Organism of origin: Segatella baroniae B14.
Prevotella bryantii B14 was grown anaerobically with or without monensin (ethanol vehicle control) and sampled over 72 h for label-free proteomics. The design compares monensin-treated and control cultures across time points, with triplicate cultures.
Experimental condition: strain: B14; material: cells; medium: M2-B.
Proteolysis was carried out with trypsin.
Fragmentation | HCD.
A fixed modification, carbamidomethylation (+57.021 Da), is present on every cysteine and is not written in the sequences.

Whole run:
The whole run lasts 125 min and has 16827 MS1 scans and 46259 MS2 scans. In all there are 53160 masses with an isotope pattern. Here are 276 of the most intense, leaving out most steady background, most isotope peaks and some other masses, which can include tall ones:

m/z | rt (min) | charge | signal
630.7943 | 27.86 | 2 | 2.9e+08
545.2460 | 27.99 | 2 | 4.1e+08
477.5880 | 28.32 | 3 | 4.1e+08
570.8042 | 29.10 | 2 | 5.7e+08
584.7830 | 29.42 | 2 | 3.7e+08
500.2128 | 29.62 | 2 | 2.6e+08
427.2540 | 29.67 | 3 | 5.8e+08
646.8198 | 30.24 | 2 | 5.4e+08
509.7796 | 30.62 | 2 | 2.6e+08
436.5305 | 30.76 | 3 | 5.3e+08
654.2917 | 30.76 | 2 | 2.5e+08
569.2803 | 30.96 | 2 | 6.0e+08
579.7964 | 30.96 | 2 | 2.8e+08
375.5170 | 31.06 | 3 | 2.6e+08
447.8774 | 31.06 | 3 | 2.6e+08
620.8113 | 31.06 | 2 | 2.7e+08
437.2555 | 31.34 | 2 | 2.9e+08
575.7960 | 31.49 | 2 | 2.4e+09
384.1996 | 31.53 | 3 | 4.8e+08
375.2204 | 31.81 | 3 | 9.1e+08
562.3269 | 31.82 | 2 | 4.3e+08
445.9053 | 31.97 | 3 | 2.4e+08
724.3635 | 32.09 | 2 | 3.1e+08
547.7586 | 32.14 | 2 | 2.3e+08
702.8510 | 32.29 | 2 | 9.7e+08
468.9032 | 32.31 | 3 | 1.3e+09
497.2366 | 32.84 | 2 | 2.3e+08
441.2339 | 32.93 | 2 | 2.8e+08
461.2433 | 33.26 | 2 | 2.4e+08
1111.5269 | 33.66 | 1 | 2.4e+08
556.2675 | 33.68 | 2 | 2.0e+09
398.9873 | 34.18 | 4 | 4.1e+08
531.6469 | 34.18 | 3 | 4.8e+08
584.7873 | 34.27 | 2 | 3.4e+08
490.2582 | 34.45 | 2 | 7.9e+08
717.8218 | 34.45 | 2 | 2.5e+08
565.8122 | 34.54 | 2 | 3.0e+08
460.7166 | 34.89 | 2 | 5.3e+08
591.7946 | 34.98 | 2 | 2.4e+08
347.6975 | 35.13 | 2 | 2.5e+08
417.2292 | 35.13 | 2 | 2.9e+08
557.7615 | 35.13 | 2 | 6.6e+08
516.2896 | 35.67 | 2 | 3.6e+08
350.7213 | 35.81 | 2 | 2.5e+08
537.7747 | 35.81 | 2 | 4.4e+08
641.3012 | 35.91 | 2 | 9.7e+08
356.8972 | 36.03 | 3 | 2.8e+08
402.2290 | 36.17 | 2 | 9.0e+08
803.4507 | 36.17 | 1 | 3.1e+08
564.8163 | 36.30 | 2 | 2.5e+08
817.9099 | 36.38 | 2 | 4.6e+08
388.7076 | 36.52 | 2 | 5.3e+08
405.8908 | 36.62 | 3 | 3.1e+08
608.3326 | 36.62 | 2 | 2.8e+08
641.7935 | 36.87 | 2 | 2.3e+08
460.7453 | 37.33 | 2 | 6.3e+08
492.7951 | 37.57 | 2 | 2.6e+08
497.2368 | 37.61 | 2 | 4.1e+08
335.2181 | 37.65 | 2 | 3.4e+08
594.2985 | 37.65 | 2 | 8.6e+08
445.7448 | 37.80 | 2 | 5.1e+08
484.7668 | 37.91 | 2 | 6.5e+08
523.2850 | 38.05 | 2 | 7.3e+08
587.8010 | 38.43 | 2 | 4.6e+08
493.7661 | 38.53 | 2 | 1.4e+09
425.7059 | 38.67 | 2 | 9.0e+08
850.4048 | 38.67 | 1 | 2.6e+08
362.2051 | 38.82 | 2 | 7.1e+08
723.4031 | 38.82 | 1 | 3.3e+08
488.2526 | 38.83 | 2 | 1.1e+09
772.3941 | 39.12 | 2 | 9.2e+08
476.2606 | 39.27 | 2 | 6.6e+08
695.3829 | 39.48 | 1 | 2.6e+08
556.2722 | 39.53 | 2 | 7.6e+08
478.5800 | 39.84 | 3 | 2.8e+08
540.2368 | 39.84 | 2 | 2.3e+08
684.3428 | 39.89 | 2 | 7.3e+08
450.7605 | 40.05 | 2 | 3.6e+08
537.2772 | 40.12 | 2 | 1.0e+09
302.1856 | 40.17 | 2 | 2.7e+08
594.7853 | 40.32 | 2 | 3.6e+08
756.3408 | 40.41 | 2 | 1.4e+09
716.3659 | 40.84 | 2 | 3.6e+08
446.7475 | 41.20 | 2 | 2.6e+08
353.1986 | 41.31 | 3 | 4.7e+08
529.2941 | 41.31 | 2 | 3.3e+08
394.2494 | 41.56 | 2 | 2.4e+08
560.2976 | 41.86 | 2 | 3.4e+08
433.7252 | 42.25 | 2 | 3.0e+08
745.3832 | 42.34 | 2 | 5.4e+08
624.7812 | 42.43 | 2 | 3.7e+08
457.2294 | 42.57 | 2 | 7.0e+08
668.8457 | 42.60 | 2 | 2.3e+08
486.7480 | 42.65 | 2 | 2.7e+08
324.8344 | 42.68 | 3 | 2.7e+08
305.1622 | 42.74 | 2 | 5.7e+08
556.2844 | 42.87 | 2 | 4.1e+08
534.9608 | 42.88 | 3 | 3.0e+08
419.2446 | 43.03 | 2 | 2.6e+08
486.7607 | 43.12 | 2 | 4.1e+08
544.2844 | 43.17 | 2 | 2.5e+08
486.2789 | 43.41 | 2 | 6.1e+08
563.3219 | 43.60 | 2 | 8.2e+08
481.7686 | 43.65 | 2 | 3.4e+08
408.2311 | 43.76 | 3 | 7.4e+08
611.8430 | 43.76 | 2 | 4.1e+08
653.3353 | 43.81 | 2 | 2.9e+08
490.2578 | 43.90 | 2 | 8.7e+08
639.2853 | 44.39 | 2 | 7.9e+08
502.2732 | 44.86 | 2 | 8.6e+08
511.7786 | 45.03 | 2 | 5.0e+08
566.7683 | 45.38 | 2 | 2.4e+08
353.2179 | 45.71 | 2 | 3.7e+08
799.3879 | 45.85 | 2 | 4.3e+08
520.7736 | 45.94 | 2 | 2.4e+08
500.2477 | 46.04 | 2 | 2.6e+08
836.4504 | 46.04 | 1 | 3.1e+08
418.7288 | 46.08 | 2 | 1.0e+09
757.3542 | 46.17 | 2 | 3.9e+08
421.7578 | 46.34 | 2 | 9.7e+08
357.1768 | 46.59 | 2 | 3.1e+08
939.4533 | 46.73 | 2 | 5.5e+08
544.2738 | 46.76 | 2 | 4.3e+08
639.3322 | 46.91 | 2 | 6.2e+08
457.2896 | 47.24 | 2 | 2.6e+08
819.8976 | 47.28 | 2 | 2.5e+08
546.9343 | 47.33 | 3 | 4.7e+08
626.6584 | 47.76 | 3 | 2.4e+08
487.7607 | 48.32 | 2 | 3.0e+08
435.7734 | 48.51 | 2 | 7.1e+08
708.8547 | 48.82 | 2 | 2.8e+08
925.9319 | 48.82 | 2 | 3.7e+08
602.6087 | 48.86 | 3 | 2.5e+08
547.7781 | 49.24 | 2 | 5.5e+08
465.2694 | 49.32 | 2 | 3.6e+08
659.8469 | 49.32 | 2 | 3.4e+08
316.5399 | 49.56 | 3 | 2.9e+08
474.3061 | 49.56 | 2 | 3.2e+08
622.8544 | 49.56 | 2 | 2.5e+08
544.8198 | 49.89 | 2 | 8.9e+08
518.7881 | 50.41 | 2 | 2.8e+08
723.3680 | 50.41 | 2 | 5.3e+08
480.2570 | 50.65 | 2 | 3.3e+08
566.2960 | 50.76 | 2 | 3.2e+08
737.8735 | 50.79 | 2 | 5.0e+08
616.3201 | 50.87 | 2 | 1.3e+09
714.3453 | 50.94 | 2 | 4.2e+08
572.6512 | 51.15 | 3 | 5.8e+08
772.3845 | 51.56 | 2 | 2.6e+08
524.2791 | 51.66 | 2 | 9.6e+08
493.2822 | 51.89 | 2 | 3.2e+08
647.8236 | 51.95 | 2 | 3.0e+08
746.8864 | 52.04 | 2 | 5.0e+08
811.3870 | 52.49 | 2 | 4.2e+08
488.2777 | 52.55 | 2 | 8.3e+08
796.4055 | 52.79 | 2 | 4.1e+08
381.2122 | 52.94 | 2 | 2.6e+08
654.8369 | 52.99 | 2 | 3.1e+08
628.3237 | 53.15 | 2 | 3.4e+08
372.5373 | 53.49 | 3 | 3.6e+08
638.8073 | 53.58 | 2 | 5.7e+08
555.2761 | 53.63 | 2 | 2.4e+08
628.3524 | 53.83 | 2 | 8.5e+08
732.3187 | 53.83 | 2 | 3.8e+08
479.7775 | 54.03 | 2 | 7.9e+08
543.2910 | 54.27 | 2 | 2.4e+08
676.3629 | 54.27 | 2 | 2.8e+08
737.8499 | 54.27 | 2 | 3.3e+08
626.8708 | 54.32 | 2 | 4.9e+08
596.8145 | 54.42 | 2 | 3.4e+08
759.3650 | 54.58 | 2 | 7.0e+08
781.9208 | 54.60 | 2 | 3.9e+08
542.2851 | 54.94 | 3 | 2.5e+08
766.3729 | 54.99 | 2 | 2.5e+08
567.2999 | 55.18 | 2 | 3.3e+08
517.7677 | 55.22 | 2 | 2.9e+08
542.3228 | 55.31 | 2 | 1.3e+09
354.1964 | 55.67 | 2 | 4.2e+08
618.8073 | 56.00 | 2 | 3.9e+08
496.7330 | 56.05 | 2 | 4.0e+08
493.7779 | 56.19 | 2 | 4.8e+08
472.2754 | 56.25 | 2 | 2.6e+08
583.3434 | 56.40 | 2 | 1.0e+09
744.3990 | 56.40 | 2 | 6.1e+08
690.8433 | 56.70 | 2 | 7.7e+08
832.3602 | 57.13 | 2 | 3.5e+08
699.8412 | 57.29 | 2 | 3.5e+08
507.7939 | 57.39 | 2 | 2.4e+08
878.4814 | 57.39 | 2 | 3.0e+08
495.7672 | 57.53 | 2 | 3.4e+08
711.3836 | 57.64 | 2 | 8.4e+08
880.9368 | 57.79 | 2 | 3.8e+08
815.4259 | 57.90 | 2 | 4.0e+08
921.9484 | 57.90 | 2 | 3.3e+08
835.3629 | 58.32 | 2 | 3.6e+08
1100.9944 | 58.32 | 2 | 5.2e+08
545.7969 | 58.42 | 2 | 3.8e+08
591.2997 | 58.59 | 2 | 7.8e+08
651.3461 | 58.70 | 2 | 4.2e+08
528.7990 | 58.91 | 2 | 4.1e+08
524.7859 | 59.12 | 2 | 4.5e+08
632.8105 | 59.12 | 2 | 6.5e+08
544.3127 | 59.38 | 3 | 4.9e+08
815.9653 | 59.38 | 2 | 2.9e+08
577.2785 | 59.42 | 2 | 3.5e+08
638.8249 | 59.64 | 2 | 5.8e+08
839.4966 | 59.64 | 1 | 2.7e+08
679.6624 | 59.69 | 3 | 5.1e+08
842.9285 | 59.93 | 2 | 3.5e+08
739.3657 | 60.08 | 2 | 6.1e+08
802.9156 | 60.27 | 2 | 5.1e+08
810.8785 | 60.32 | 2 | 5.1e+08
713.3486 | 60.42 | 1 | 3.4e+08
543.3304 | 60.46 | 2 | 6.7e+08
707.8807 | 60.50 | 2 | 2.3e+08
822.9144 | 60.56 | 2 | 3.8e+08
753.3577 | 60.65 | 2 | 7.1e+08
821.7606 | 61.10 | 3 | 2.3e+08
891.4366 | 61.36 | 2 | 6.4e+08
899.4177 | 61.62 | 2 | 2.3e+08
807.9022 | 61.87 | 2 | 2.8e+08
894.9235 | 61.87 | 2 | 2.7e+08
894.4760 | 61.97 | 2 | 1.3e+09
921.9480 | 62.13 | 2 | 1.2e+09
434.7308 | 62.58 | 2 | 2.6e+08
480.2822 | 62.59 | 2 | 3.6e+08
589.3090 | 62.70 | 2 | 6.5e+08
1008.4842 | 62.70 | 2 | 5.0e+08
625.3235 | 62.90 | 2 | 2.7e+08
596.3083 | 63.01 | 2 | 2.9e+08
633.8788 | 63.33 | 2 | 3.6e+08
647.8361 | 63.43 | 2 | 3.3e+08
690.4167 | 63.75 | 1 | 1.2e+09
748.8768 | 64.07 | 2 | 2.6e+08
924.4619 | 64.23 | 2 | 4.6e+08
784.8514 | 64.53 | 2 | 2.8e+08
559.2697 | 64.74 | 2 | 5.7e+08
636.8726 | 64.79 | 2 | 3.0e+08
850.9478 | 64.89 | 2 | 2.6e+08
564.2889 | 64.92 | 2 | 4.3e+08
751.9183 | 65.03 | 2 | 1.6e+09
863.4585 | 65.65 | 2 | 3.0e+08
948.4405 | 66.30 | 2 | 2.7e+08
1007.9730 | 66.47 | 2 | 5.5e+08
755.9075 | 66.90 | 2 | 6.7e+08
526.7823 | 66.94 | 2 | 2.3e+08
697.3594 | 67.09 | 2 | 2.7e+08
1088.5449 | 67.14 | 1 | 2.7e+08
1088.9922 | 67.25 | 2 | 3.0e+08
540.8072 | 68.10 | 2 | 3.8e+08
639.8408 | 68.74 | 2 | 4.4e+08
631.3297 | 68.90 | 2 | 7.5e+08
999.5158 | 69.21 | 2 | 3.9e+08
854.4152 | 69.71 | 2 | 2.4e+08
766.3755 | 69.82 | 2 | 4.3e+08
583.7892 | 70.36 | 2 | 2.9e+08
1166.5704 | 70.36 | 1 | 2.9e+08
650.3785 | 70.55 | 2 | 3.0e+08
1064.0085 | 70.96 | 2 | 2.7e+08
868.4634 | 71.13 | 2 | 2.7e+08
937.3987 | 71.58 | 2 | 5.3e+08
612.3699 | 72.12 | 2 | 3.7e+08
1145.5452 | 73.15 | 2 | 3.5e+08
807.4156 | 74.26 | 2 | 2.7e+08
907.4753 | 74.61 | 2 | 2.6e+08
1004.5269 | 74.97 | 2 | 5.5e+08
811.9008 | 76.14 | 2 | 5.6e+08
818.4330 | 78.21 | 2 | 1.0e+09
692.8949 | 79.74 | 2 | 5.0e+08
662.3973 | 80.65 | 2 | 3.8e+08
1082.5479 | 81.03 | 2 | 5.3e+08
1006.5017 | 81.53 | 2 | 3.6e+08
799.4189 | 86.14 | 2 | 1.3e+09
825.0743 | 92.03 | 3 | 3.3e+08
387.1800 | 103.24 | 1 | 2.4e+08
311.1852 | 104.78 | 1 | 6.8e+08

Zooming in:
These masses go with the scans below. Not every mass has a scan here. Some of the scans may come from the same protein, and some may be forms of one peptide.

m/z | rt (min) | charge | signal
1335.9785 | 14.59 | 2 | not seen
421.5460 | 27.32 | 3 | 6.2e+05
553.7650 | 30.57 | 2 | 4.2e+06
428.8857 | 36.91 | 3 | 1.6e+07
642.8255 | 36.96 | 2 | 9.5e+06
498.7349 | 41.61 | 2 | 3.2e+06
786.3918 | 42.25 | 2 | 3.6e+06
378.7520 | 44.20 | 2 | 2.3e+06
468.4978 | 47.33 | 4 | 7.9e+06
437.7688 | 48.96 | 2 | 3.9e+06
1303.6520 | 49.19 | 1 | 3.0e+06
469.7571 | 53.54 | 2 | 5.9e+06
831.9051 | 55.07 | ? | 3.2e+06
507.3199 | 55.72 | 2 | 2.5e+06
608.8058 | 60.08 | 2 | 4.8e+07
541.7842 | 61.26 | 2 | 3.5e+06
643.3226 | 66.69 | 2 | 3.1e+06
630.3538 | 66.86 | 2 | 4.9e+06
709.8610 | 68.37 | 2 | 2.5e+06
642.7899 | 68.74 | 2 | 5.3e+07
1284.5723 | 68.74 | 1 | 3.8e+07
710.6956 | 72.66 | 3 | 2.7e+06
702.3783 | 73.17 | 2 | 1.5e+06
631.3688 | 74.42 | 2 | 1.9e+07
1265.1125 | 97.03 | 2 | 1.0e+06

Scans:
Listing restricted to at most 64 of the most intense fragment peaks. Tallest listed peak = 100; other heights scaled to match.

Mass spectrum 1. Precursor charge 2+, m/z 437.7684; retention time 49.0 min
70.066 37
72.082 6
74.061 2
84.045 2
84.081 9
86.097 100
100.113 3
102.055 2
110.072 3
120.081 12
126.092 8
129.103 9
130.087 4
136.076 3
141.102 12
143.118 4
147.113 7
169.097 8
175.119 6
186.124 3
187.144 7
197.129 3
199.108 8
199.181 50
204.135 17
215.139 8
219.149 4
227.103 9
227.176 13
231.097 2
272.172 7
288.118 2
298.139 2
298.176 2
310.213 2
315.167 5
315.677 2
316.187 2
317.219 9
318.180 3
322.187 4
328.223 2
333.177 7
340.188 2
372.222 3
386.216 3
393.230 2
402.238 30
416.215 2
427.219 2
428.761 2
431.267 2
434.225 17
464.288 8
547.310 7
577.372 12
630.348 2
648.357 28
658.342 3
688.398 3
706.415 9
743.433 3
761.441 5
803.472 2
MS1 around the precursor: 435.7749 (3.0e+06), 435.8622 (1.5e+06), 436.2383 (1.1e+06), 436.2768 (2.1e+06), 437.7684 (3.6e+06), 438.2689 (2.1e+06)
Peak labels: y1 147.113; y2 204.135; y5 547.310; y6 648.357; y7 761.441; b2 227.176; b3 328.223; y1-H2O 129.103; y1-NH3 130.087; y2-H2O 186.124; y6-H2O 630.348; y6-H2O++ 315.677; y7-H2O 743.433; y7-H2O++ 372.222; b3-H2O 310.213; a2 199.181; precursor-H2O++ 428.761; internal IT-CO 187.144; internal IT-H2O 197.129; internal IT 215.139; internal TQ(deam) 231.097; imm(T) 74.061; imm(K-NH3) 84.081; imm(L/I) 86.097
Peptide: LITQ(deam)LTGK
Match probability: 0.70
Alternatives: LITLQ(deam)TGK (prob. 0.15)
These differ by one swap of neighbours.

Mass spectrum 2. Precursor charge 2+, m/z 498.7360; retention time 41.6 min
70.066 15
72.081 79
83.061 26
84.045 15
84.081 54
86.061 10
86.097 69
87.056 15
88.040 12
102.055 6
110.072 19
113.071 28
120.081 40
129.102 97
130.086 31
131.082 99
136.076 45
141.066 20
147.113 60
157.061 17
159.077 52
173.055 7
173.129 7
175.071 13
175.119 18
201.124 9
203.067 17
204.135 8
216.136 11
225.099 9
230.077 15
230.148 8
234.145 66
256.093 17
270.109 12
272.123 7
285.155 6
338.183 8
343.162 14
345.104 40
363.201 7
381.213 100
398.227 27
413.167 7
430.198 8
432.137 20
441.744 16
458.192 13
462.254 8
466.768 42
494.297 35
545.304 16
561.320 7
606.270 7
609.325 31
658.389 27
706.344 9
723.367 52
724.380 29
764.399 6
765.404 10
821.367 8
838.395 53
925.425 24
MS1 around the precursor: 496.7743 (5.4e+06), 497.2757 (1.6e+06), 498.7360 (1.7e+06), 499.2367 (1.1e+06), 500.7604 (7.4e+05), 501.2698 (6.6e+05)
Peak labels: y1 147.113; y2 234.145; y3 381.213; y4 494.297; y5 609.325; y6 723.367; y7 838.395; y8 925.425; b2 159.077; y1-H2O 129.102; y1-NH3 130.086; y2-H2O 216.136; y3-H2O 363.201; y6-NH3 706.344; y7-NH3 821.367; b2-H2O 141.066; b3-H2O 256.093; a2 131.082; internal SD-CO 175.071; internal SD 203.067; internal DN 230.077; internal NDI 343.162; internal DND 345.104; internal SDND 432.137; imm(K-NH3) 84.081; imm(L/I) 86.097; imm(N) 87.056; imm(D) 88.040; imm(F) 120.081
Peptide: ASDNDIFSK
Match probability: 0.99

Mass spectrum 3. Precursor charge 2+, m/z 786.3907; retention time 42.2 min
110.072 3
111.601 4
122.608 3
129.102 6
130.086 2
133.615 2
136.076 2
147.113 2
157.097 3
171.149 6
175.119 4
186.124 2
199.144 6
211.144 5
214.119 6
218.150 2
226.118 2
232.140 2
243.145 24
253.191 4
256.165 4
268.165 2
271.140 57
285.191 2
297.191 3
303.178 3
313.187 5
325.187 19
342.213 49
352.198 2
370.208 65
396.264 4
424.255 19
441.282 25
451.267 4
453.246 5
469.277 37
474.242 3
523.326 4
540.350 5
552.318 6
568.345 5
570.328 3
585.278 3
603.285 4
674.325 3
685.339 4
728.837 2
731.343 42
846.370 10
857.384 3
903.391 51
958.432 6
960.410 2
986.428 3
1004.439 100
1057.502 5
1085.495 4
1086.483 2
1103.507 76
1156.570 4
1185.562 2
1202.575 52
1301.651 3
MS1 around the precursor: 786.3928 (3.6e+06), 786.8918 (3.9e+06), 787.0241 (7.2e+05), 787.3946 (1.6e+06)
Peak labels: none made
Peptide: no peptide assigned

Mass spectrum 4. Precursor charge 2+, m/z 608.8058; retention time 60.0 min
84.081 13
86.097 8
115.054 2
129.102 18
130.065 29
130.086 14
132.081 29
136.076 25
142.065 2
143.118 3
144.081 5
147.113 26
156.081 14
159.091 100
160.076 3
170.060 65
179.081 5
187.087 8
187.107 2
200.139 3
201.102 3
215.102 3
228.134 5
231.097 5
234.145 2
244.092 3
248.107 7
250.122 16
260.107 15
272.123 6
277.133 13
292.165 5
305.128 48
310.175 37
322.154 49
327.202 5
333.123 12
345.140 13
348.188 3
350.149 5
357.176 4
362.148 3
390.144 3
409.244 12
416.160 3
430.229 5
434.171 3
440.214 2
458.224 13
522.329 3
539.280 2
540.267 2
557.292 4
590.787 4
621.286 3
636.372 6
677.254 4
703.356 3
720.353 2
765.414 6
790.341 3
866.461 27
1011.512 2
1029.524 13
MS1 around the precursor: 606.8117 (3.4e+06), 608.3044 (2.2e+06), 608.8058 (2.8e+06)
Peak labels: y1 147.113; y2 310.175; y3 409.244; y4 522.329; y5 636.372; y6 765.414; y7 866.461; y8 1029.524; b2 350.149; y1-H2O 129.102; y1-NH3 130.086; y2-H2O 292.165; y8-H2O 1011.512; b5-NH3 677.254; b6-NH3 790.341; a2 322.154; internal NL-CO 200.139; internal NL 228.134; internal TE 231.097; internal EN 244.092; internal NLV 327.202; internal TEN 345.140; internal ENL 357.176; internal TENL 458.224; imm(K-NH3) 84.081; imm(L/I) 86.097; imm(Y) 136.076; imm(W) 159.091
Peptide: WYTENLVYK via the M+1 peak
Match probability: 0.99

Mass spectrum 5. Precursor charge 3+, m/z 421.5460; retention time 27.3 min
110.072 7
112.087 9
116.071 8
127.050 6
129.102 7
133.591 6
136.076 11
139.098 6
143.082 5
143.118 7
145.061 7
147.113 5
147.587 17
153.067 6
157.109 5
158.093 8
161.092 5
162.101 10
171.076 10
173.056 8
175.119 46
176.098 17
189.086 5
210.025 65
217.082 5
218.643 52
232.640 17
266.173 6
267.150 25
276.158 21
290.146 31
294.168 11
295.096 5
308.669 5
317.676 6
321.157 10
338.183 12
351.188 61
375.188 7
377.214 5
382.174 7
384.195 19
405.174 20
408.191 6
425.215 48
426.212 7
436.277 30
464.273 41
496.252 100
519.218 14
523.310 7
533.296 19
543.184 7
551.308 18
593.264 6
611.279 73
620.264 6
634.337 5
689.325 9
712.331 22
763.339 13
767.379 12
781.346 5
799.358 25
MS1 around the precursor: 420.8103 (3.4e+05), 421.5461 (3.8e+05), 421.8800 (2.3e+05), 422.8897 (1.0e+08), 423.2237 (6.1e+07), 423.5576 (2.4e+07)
Peak labels: y1 175.119; y2 338.183; y3 425.215; y4 496.252; y5 611.279; y6 712.331; y7 799.358; b2 294.168; b2++ 147.587; b3 351.188; b3++ 176.098; b4 464.273; b4++ 232.640; b5 551.308; b5++ 276.158; b7 767.379; b7++ 384.195; y1-H2O 157.109; y1-NH3 158.093; y2-NH3 321.157; y3-NH3 408.191; y5-H2O 593.264; y7-H2O 781.346; b5-H2O 533.296; b5-H2O++ 267.150; b6-H2O 634.337; b6-H2O++ 317.676; b7-H2O++ 375.188; a2 266.173; a4 436.277; a5 523.310; internal ST-CO 161.092; internal ST-H2O 171.076; internal ST 189.086; internal TD 217.082; imm(H) 110.072; imm(R-NH3) 112.087; imm(Y) 136.076
Peptide: RHGLSTDASYR
Match probability: 0.99

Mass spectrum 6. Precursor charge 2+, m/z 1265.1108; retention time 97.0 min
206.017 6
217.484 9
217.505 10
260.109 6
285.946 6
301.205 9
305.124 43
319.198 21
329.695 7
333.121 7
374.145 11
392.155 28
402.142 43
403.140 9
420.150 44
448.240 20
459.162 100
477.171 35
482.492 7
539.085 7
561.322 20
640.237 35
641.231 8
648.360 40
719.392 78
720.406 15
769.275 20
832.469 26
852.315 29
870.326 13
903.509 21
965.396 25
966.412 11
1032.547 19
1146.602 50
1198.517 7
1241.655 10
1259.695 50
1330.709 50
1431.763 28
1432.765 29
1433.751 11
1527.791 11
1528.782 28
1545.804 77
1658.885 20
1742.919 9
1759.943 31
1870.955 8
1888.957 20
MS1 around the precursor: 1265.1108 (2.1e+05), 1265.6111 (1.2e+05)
Peak labels: none made
Peptide: not identified

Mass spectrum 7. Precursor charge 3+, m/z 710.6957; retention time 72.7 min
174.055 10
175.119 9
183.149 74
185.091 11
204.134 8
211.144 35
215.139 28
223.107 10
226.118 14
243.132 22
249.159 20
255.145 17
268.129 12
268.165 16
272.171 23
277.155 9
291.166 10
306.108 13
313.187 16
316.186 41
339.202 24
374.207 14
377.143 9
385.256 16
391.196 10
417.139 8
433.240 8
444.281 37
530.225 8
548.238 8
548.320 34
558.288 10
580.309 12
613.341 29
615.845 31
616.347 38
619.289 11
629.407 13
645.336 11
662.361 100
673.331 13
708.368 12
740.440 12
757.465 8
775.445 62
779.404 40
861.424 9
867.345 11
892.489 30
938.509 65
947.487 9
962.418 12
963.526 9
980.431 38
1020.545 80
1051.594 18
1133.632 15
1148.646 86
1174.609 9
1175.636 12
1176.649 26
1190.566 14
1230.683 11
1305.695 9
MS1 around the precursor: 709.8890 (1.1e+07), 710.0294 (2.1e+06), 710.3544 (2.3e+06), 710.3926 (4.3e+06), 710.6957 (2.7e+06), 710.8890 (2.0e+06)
Peak labels: y1 175.119; y2 272.171; y3 385.256; y4 548.320; y5 662.361; y6 775.445; y7 938.509; y8 1051.594; y9 1148.646; b8 867.345; b9 980.431; b11 1190.566; y2-NH3 255.145; y5-NH3 645.336; b9-H2O 962.418; internal PLY 374.207; internal YIN 391.196
Peptide: GDSYDSNKIPLYINYLPR via the M+2 peak
Match probability: 0.99

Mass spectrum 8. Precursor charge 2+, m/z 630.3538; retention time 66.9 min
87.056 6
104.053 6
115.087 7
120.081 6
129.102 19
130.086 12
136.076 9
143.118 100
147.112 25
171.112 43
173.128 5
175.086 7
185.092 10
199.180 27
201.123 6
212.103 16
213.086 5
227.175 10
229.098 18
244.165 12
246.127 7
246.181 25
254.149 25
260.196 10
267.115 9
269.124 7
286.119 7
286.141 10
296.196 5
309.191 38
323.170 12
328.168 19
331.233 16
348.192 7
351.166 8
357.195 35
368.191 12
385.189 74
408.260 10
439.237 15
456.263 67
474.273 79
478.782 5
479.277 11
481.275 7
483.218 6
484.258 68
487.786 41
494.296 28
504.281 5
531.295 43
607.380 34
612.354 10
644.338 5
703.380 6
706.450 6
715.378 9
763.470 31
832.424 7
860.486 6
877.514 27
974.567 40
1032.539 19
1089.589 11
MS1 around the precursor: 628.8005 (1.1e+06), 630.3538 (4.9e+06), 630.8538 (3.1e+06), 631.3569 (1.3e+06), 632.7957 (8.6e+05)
Peak labels: y1 147.112; y2 260.196; y3 331.233; y4 494.296; y5 607.380; y6 706.450; y7 763.470; y8 877.514; y9 974.567; y9++ 487.786; y10 1089.589; b2 171.112; b3 286.141; y1-H2O 129.102; y1-NH3 130.086; y8-NH3 860.486; y9-NH3++ 479.277; a2 143.118; internal PNG 269.124; internal IYA 348.192; internal PNGV 368.191; internal PNGVI 481.275; internal PNGVIY 644.338; imm(N) 87.056; imm(Y) 136.076
Peptide: GIDPNGVIYALK
Match probability: 0.99

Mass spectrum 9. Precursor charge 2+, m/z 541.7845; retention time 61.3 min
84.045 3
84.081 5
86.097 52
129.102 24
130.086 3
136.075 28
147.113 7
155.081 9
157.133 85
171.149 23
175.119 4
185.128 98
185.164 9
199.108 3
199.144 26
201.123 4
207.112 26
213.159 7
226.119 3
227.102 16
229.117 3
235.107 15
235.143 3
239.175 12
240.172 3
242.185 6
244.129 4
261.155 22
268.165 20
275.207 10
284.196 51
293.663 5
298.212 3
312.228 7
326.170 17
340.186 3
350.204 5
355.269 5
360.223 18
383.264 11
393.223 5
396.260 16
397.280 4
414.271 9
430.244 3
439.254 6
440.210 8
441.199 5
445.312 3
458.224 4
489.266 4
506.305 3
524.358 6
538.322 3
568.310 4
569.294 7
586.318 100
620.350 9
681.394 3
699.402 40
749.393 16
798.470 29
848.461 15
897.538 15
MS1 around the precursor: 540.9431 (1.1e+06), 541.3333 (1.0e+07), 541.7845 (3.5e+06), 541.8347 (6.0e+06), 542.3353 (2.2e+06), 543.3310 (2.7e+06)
Peak labels: y1 175.119; y3 393.223; y4 506.305; y5 620.350; y6 749.393; y7 848.461; b2 235.107; a2 207.112; imm(E-H2O) 84.045; imm(L/I) 86.097; imm(Y) 136.075
Peptide: AYVENIFAR
Match probability: 0.99
Probable co-eluting peptide: ALVVLPEVNK/2 at m/z 541.33, with y1 147.113; b2 185.128; y2 261.155; b3 284.196; y3 360.223; b4 383.264; y4 489.266; y5 586.318; y6 699.402; y7 798.470; y8 897.538

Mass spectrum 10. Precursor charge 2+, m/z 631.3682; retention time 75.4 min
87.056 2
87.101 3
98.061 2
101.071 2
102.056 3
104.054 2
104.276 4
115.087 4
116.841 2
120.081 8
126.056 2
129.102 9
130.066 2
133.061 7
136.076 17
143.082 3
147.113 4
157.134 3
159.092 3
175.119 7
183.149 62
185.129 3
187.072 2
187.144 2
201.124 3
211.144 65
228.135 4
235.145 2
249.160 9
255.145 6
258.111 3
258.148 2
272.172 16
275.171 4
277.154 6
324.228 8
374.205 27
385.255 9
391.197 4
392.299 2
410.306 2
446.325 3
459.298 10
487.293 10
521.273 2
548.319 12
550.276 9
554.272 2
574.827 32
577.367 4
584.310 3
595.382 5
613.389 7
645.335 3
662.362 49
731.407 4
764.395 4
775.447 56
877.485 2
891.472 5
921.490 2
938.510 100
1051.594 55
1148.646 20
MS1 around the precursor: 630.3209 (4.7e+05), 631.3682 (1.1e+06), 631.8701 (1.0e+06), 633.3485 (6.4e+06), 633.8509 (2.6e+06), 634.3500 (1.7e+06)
Peak labels: y1 175.119; y2 272.172; y3 385.255; y4 548.319; y5 662.362; y6 775.447; y7 938.510; y8 1051.594; y9 1148.646; y9++ 574.827; b2 211.144; b3 324.228; b4 487.293; b7 877.485; y2-NH3 255.145; y5-NH3 645.335; y7-NH3 921.490; a2 183.149; a4 459.298; internal IN 228.135; internal LY-CO 249.160; internal LY 277.154; internal PLY 374.205; internal YIN 391.197; internal PLYINY 764.395; imm(N) 87.056; imm(Y) 136.076
Peptide: IPLYINYLPR
Match probability: 0.99

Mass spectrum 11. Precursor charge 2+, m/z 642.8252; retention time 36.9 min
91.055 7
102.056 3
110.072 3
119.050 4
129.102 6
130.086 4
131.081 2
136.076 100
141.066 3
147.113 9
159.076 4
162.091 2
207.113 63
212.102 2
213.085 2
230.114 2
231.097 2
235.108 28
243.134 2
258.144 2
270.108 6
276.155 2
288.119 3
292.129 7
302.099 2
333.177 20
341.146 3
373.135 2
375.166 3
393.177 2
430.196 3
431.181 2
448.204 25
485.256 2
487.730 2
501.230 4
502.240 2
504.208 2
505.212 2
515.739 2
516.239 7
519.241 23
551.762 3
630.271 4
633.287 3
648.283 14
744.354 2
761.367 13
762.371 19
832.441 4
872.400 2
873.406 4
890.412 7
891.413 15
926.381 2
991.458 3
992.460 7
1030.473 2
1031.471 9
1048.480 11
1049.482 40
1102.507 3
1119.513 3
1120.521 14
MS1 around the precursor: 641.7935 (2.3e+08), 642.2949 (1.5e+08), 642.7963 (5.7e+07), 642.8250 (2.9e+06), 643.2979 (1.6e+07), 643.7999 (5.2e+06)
Peak labels: y1 147.113; y7 832.441; y8++ 485.256; b8 926.381; y1-H2O 129.102; y1-NH3 130.086; b10-H2O 1120.521; imm(E) 102.056; imm(H) 110.072
Peptide: SDLHSQEEVLK
Match probability: 0.90

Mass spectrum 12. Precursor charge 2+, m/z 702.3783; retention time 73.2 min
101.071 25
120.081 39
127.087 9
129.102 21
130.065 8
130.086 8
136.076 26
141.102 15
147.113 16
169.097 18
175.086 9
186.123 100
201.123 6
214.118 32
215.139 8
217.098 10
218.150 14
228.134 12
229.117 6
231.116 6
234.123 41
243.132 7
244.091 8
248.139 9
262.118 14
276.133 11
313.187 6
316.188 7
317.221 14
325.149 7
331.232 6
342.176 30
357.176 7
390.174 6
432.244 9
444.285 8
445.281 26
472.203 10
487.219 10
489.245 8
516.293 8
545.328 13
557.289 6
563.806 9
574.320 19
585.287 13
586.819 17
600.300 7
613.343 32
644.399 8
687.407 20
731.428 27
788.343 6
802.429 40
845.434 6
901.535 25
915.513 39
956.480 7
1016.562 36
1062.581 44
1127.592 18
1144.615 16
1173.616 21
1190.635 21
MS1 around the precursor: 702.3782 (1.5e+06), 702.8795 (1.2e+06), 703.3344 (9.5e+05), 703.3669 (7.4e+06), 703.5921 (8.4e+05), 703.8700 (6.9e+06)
Peak labels: y1 147.113; y2 218.150; y3 331.232; y4 445.281; y5 574.320; y6 687.407; y7 802.429; y8 915.513; y9 1062.581; y10 1190.635; b2 214.118; b3 342.176; b4 489.245; y1-H2O 129.102; y1-NH3 130.086; y2-NH3 201.123; y5-NH3 557.289; y10-NH3 1173.616; y10-H2O++ 586.819; b3-NH3 325.149; a2 186.123; internal IE-CO 215.139; internal VQ 228.134; internal LD 229.117; internal IE 243.132; internal EN 244.091; internal QF-CO 248.139; internal QF 276.133; internal IEN 357.176; internal DIEN 472.203; imm(Q) 101.071; imm(F) 120.081
Peptide: NVQFLDIENIAK
Match probability: 0.99
Probable co-eluting peptide: NFQDGLSVLDGIK/2 at m/z 703.37, with b2 262.118; y3 317.221; b3 390.174; y4 432.244; y5 545.328; y6 644.399; y7 731.428; y9 901.535; y10 1016.562; y11 1144.615

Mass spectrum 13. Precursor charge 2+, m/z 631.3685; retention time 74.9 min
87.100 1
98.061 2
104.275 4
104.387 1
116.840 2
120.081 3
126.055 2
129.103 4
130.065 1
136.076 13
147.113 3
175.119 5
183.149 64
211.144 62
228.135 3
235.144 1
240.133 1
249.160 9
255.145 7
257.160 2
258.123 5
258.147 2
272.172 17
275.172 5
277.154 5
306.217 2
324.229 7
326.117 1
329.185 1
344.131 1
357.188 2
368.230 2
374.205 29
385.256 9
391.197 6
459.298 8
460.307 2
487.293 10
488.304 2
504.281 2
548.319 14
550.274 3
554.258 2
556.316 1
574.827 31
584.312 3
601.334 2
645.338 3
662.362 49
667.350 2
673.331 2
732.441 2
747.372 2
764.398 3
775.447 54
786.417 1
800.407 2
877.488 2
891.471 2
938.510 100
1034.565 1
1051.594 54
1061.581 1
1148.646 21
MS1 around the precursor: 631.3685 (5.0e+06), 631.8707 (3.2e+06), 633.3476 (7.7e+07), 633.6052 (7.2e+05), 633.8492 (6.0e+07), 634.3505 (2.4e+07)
Same precursor as scan 10 and at about the same time. Recurring here: that scan's y3, y4, y5, y6, y7, y8, y9 and y9++.
Peak labels: y1 175.119; y2 272.172; y3 385.256; y4 548.319; y5 662.362; y6 775.447; y7 938.510; y8 1051.594; y9 1148.646; y9++ 574.827; b2 211.144; b3 324.229; b4 487.293; b7 877.488; y2-NH3 255.145; y3-NH3 368.230; y5-NH3 645.338; y8-NH3 1034.565; b3-H2O 306.217; a2 183.149; a4 459.298; internal IN 228.135; internal LY-CO 249.160; internal LY 277.154; internal PLY 374.205; internal YIN 391.197; internal LYIN 504.281; internal YINY 554.258; internal PLYIN 601.334; internal PLYINY 764.398; imm(Y) 136.076
Peptide: IPLYINYLPR
Match probability: 0.99

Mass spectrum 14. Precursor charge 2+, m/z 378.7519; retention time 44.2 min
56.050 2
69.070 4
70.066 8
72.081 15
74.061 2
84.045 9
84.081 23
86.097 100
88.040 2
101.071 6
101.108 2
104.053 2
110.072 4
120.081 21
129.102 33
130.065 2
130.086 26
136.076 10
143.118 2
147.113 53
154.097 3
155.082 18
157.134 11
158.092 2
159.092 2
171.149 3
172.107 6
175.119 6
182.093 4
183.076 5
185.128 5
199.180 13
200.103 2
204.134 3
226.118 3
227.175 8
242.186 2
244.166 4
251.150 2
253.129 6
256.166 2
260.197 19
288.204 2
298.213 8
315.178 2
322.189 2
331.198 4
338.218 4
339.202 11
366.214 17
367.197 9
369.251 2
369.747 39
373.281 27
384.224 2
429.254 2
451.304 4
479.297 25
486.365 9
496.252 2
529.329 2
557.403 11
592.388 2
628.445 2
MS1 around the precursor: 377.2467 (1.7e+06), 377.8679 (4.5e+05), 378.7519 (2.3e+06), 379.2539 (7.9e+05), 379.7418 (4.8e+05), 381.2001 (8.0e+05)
Peak labels: y1 147.113; y2 260.197; y3 373.281; y4 486.365; y5 557.403; y6 628.445; b2 200.103; b4 384.224; y1-H2O 129.102; y1-NH3 130.086; y2-H2O 242.186; b2-H2O 182.093; b2-NH3 183.076; b3-H2O 253.129; b4-H2O 366.214; b4-NH3 367.197; b5-H2O 479.297; b6-H2O 592.388; a1 101.071; a2 172.107; precursor-H2O++ 369.747; internal AI-CO 157.134; internal AI 185.128; internal IL-CO 199.180; internal IL 227.175; internal AAI 256.166; internal AIL 298.213; internal AAIL 369.251; imm(Q-NH3) 84.045; imm(K-NH3) 84.081; imm(L/I) 86.097; imm(K) 101.108
Peptide: QAAILIK
Match probability: 0.99

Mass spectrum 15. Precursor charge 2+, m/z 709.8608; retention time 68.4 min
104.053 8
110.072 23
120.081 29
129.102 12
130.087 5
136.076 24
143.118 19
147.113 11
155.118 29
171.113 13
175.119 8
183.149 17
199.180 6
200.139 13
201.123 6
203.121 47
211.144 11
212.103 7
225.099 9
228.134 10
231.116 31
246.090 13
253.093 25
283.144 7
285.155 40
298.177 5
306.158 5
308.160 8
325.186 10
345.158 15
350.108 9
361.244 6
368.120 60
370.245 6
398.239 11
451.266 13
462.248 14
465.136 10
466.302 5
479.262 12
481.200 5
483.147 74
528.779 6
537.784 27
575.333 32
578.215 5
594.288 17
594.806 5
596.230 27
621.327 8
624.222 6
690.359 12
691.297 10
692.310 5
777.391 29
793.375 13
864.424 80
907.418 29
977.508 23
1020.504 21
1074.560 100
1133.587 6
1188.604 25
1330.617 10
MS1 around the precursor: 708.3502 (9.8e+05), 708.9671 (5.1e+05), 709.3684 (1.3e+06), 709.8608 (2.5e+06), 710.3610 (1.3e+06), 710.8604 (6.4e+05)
Peak labels: y1 175.119; y2 306.158; y4 462.248; y5 575.333; y6 690.359; y7 777.391; y8 864.424; y9 977.508; y10 1074.560; y10++ 537.784; y11 1188.604; y11++ 594.806; b2 231.116; b3 345.158; y10-H2O++ 528.779; a2 203.121; internal PLS 298.177; internal NPL 325.186; imm(M) 104.053
Peptide: VMNPLSSDLGVMR
Match probability: 0.99
Probable co-eluting peptide: GINLLNGDMETLK/2 at m/z 709.37, with y1 147.113; b2 171.113; b3 285.155; y3 361.244; b4 398.239; y5 621.327; y7 793.375; y8 907.418; y9 1020.504; y10 1133.587

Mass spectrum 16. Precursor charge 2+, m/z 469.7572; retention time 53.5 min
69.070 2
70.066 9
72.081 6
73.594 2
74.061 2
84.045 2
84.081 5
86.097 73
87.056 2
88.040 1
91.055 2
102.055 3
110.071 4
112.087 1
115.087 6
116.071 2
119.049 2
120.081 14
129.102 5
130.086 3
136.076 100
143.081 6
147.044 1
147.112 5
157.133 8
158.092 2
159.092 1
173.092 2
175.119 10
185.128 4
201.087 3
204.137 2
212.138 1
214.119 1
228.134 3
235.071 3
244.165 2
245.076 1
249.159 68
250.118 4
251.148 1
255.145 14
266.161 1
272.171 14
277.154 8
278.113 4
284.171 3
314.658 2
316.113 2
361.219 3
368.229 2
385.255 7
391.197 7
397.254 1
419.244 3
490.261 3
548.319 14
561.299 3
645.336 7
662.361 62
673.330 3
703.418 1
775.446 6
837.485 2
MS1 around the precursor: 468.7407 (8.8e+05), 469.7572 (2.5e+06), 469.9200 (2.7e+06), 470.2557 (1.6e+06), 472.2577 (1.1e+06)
Compared with scan 10, this peptide measures about 323.22 Da lighter. The peaks in common include that scan's y1, y2, y3, y4, y5 and y6.
Peak labels: y1 175.119; y2 272.171; y3 385.255; y4 548.319; y5 662.361; y6 775.446; b2 277.154; b3 391.197; y1-NH3 158.092; y2-NH3 255.145; y3-NH3 368.229; y5-NH3 645.336; a2 249.159; internal IN 228.134; internal NY-CO 250.118; internal NY 278.113; imm(P) 70.066; imm(L/I) 86.097; imm(N) 87.056; imm(R-NH3) 112.087; imm(Y) 136.076
Peptide: YINYLPR
Match probability: 0.99

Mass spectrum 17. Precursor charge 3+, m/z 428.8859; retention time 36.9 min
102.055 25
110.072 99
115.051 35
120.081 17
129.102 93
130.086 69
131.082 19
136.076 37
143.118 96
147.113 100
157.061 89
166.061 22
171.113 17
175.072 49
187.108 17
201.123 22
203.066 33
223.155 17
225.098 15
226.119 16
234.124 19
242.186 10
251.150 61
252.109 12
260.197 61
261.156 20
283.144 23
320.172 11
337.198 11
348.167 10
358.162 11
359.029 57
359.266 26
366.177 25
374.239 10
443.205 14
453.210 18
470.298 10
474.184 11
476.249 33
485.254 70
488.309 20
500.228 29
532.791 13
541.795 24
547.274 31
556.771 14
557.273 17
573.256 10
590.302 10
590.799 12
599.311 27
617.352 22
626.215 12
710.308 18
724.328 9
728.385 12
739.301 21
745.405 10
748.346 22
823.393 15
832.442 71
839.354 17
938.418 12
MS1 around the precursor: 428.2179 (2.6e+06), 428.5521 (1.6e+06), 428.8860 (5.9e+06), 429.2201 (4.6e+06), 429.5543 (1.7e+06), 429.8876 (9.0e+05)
The same neutral mass as scan 11, at another charge and at about the same time. The peaks in common include that scan's y1, y7 and y8++.
Peak labels: y1 147.113; y2 260.197; y3 359.266; y4 488.309; y5 617.352; y6 745.405; y7 832.442; y8++ 485.254; y9++ 541.795; y10++ 599.311; b2 203.066; b4 453.210; y1-H2O 129.102; y1-NH3 130.086; y2-H2O 242.186; y4-H2O 470.298; y6-NH3 728.385; y8-H2O++ 476.249; y9-H2O++ 532.791; y10-H2O++ 590.302; y10-NH3++ 590.799; a2 175.072; internal LH-CO 223.155; internal HS 225.098; internal LH 251.150; internal EEV 358.162; internal DLH 366.177; internal SQEE 474.184; imm(E) 102.055; imm(H) 110.072
Peptide: SDLHSQEEVLK
Match probability: 0.99

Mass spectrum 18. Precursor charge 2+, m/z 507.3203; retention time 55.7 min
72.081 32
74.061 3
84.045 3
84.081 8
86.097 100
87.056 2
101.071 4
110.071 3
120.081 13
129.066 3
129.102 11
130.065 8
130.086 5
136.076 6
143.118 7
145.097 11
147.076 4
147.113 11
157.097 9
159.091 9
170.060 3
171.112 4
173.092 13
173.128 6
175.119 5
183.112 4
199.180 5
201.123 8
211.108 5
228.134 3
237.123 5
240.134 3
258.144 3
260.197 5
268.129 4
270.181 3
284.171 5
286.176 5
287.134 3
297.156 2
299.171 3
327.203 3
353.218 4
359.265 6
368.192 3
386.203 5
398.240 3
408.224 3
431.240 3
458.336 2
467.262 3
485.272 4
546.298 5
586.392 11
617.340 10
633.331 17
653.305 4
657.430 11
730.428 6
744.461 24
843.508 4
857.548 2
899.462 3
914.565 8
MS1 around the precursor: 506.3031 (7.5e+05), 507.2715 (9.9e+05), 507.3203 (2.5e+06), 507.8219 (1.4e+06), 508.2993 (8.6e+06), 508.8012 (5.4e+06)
Peak labels: y1 147.113; y2 260.197; y3 359.265; y4 458.336; y6 586.392; y7 657.430; y8 744.461; y9 857.548; y10 914.565; b2 157.097; b3 270.181; b6 485.272; y1-NH3 130.086; b6-H2O 467.262; a2 129.102; internal AG-CO 101.071; internal AG 129.066; internal GL-CO 143.118; internal GL 171.112; internal LS-CO 173.128; internal LS-H2O 183.112; internal LS 201.123; internal GAV 228.134; internal GLS-H2O 240.134; internal GLS 258.144; internal SAGA 287.134; internal AGAV 299.171; internal GAVV 327.203; imm(V) 72.081; imm(K-NH3) 84.081; imm(L/I) 86.097
Peptide: VGLSAGAVVIK
Match probability: 0.99
Probable co-eluting peptide: TALISVFHK/2 at m/z 508.30, with b2 173.092; y2 284.171; b3 286.176; y3 431.240; y5 617.340; y6 730.428; y7 843.508

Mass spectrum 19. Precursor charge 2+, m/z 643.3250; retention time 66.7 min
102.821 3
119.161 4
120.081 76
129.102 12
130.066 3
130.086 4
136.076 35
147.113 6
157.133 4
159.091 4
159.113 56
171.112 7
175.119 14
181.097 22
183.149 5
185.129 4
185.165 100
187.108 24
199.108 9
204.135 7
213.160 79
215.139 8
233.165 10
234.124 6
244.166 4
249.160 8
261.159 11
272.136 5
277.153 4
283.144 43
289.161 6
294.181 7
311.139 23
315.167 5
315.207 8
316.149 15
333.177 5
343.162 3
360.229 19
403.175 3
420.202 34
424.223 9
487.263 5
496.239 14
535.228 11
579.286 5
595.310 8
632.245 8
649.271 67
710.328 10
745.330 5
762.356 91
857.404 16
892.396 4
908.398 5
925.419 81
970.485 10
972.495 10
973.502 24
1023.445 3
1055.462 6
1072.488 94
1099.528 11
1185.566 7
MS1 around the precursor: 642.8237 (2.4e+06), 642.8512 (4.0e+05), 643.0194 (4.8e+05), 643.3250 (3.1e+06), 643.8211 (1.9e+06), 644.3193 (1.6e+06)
Peak labels: y1 147.113; y2 204.135; y3 333.177; y4 496.239; y5 595.310; y6 710.328; y7 857.404; y8 970.485; y9 1099.528; b2 187.108; b3 316.149; y1-H2O 129.102; y1-NH3 130.086; y3-H2O 315.167; y7-H2O++ 420.202; a2 159.113; imm(F) 120.081; imm(Y) 136.076
Peptide: SVELFDVYEGK
Match probability: 0.90
Probable co-eluting peptide: VLFYINDMNR/2 at m/z 642.82, with y1 175.119; b2 213.160; y2 289.161; b3 360.229; y4 535.228; y5 649.271; y6 762.356; y7 925.419; y8 1072.488; y9 1185.566

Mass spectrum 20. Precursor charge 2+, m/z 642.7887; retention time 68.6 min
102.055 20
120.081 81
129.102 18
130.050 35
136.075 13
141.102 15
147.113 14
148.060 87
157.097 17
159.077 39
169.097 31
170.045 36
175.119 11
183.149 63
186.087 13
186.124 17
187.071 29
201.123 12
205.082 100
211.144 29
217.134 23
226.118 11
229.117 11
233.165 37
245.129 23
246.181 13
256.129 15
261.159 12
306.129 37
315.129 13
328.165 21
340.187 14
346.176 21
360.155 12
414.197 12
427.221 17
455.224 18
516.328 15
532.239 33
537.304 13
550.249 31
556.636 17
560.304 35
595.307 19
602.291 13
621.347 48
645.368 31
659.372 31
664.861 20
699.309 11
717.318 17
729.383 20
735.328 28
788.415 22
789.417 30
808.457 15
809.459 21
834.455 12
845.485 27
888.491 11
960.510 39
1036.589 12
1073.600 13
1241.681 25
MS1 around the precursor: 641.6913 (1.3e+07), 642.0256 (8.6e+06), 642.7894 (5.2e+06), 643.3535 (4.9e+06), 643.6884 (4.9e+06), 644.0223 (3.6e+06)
Peak labels: y1 148.060; y2 205.082; y3 306.129; y5 550.249; b2 157.097; b8 735.328; y1-H2O 130.050; y2-H2O 187.071; y5-H2O 532.239; b3-H2O 226.118; b6-H2O 455.224; b7-H2O 602.291; b8-H2O 717.318; a2 129.102; internal PFT-H2O 328.165; internal PFT 346.176; internal FDP 360.155; imm(E) 102.055; imm(F) 120.081
Peptide: VGSAGTFDPFTGE
Match probability: 0.90
Probable co-eluting peptide: APLPGTITGINVEVGQEVK/3 at m/z 641.36, with y1 147.113; b2 169.097; y2 246.181; b6 537.304; y5 560.304; y6 659.372; y7 788.415; b9 808.457

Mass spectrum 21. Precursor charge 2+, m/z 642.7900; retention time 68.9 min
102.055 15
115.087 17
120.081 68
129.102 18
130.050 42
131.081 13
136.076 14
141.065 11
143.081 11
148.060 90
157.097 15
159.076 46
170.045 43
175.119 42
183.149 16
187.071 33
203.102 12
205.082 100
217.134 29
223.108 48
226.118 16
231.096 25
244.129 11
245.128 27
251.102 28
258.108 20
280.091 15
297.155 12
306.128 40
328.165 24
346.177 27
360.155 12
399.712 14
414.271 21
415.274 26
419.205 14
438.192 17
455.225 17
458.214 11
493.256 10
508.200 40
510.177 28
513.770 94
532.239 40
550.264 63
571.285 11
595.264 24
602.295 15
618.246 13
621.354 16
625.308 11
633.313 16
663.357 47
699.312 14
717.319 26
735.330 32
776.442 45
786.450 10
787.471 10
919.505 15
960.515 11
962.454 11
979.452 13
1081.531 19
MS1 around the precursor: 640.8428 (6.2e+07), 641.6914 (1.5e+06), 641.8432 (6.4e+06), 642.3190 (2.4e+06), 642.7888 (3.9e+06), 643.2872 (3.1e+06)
The same precursor as scan 20 and at about the same time. The peaks in common include scan 20's b2, b8, y1, y2 and y3.
Peak labels: y1 148.060; y2 205.082; y3 306.128; b2 157.097; b3 244.129; b8 735.330; b10 979.452; y1-H2O 130.050; y2-H2O 187.071; y5-H2O 532.239; b3-H2O 226.118; b4-H2O 297.155; b6-H2O 455.225; b7-H2O 602.295; b8-H2O 717.319; a2 129.102; internal PFT-H2O 328.165; internal PFT 346.177; internal FDP 360.155; imm(E) 102.055; imm(F) 120.081
Peptide: VGSAGTFDPFTGE
Match probability: 0.99

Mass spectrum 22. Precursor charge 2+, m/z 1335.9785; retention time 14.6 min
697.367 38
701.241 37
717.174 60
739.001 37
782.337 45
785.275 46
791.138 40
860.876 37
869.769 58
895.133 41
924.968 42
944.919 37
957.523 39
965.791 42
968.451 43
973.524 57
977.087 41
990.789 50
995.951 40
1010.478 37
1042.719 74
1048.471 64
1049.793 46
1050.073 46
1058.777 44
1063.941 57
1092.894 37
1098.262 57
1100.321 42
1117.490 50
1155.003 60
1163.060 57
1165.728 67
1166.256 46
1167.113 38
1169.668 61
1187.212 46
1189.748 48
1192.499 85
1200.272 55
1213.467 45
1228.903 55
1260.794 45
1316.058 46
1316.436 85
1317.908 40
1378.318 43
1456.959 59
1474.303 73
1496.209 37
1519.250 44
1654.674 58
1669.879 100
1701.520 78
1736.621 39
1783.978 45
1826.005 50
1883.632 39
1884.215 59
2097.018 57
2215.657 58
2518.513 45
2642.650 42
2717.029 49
Peak labels: none made
Peptide: not identified

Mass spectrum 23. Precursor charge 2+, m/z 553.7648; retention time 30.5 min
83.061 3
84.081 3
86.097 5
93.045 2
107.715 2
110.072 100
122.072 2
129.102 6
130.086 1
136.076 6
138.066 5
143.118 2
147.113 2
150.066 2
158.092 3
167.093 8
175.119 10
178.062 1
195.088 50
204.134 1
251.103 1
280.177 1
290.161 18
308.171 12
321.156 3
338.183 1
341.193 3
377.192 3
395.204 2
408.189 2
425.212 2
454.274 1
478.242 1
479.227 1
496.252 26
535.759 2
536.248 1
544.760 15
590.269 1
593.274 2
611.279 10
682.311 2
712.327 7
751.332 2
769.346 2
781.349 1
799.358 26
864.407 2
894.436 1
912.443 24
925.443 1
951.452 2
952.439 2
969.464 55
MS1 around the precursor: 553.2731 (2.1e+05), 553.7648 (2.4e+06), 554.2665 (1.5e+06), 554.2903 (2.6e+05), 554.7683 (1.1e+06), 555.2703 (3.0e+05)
Compared with scan 5, the neutral mass is about 156.10 Da lighter. The peaks in common include that scan's y1, y2, y3, y6 and y7. Shifted by that mass: scan 5's b3 to 195.088 (b2 here), b4 to 308.171 (b3 here), b5 to 395.204 (b4 here), b7 to 611.279 (b6 here).
Peak labels: y1 175.119; y2 338.183; y3 425.212; y6 712.327; y7 799.358; y8 912.443; y9 969.464; b2 195.088; b3 308.171; b4 395.204; b5 496.252; b6 611.279; b7 682.311; b8 769.346; y1-NH3 158.092; y2-NH3 321.156; y3-NH3 408.189; y4-NH3 479.227; y7-H2O 781.349; y8-H2O 894.436; y9-H2O 951.452; y9-NH3 952.439; b3-H2O 290.161; b4-H2O 377.192; b5-H2O 478.242; b6-H2O 593.274; b8-H2O 751.332; a2 167.093; a3 280.177; precursor-H2O++ 544.760; internal SY 251.103; imm(L/I) 86.097; imm(H) 110.072; imm(Y) 136.076
Peptide: HGLSTDASYR
Match probability: 0.99

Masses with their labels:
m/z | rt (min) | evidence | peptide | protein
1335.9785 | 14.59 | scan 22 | no label | -
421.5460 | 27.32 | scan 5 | RHGLSTDASYR | Phenylalanine--tRNA ligase beta subunit (D8DYS6)
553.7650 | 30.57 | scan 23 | HGLSTDASYR | Phenylalanine--tRNA ligase beta subunit (D8DYS6)
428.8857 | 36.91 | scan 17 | SDLHSQEEVLK | RagB/SusD domain protein (D8DW12)
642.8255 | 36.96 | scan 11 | SDLHSQEEVLK | RagB/SusD domain protein (D8DW12)
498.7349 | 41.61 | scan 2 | ASDNDIFSK | Phenylalanine--tRNA ligase beta subunit (D8DYS6)
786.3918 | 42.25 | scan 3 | no label | -
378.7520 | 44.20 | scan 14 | QAAILIK | Phenylalanine--tRNA ligase beta subunit (D8DYS6)
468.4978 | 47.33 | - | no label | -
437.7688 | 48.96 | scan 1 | LITQ(deam)LTGK (uncertain) | Phenylalanine--tRNA ligase beta subunit (D8DYS6), if the peptide is right
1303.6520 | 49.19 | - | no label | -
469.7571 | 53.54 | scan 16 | YINYLPR | RagB/SusD domain protein (D8DW12)
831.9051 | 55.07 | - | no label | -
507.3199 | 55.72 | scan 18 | VGLSAGAVVIK | Phenylalanine--tRNA ligase beta subunit (D8DYS6)
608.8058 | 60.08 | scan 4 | WYTENLVYK via the M+1 peak | RagB/SusD domain protein (D8DW12)
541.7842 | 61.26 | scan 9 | AYVENIFAR | Phenylalanine--tRNA ligase beta subunit (D8DYS6)
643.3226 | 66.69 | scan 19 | SVELFDVYEGK | Phenylalanine--tRNA ligase beta subunit (D8DYS6)
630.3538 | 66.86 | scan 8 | GIDPNGVIYALK | Phenylalanine--tRNA ligase beta subunit (D8DYS6)
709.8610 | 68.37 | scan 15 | VMNPLSSDLGVMR | Phenylalanine--tRNA ligase beta subunit (D8DYS6)
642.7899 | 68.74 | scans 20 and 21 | VGSAGTFDPFTGE | RagB/SusD domain protein (D8DW12)
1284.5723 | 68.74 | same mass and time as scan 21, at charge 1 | VGSAGTFDPFTGE | RagB/SusD domain protein (D8DW12)
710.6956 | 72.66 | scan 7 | GDSYDSNKIPLYINYLPR via the M+2 peak | RagB/SusD domain protein (D8DW12)
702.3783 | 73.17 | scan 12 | NVQFLDIENIAK | Phenylalanine--tRNA ligase beta subunit (D8DYS6)
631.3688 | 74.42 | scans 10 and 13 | IPLYINYLPR | RagB/SusD domain protein (D8DW12)
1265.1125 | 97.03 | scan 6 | no label | -

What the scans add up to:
- Scans 2, 5, 8, 9, 12, 14, 15, 18, 19 and 23: 10 peptides of Phenylalanine--tRNA ligase beta subunit (pheT_2, D8DYS6, Segatella baroniae). These scans cover residues 174-184, 188-206, 364-376, 456-484, 557-568 and 577-587 of its 634 residues. Scan 1 may belong here too.
- Scans 4, 7, 10, 11, 13, 16, 17, 20 and 21: 6 peptides of RagB/SusD domain protein (PBR_1733, D8DW12, Segatella baroniae). These scans cover residues 635-645, 647-655, 659-676 and 703-715 of its 715 residues.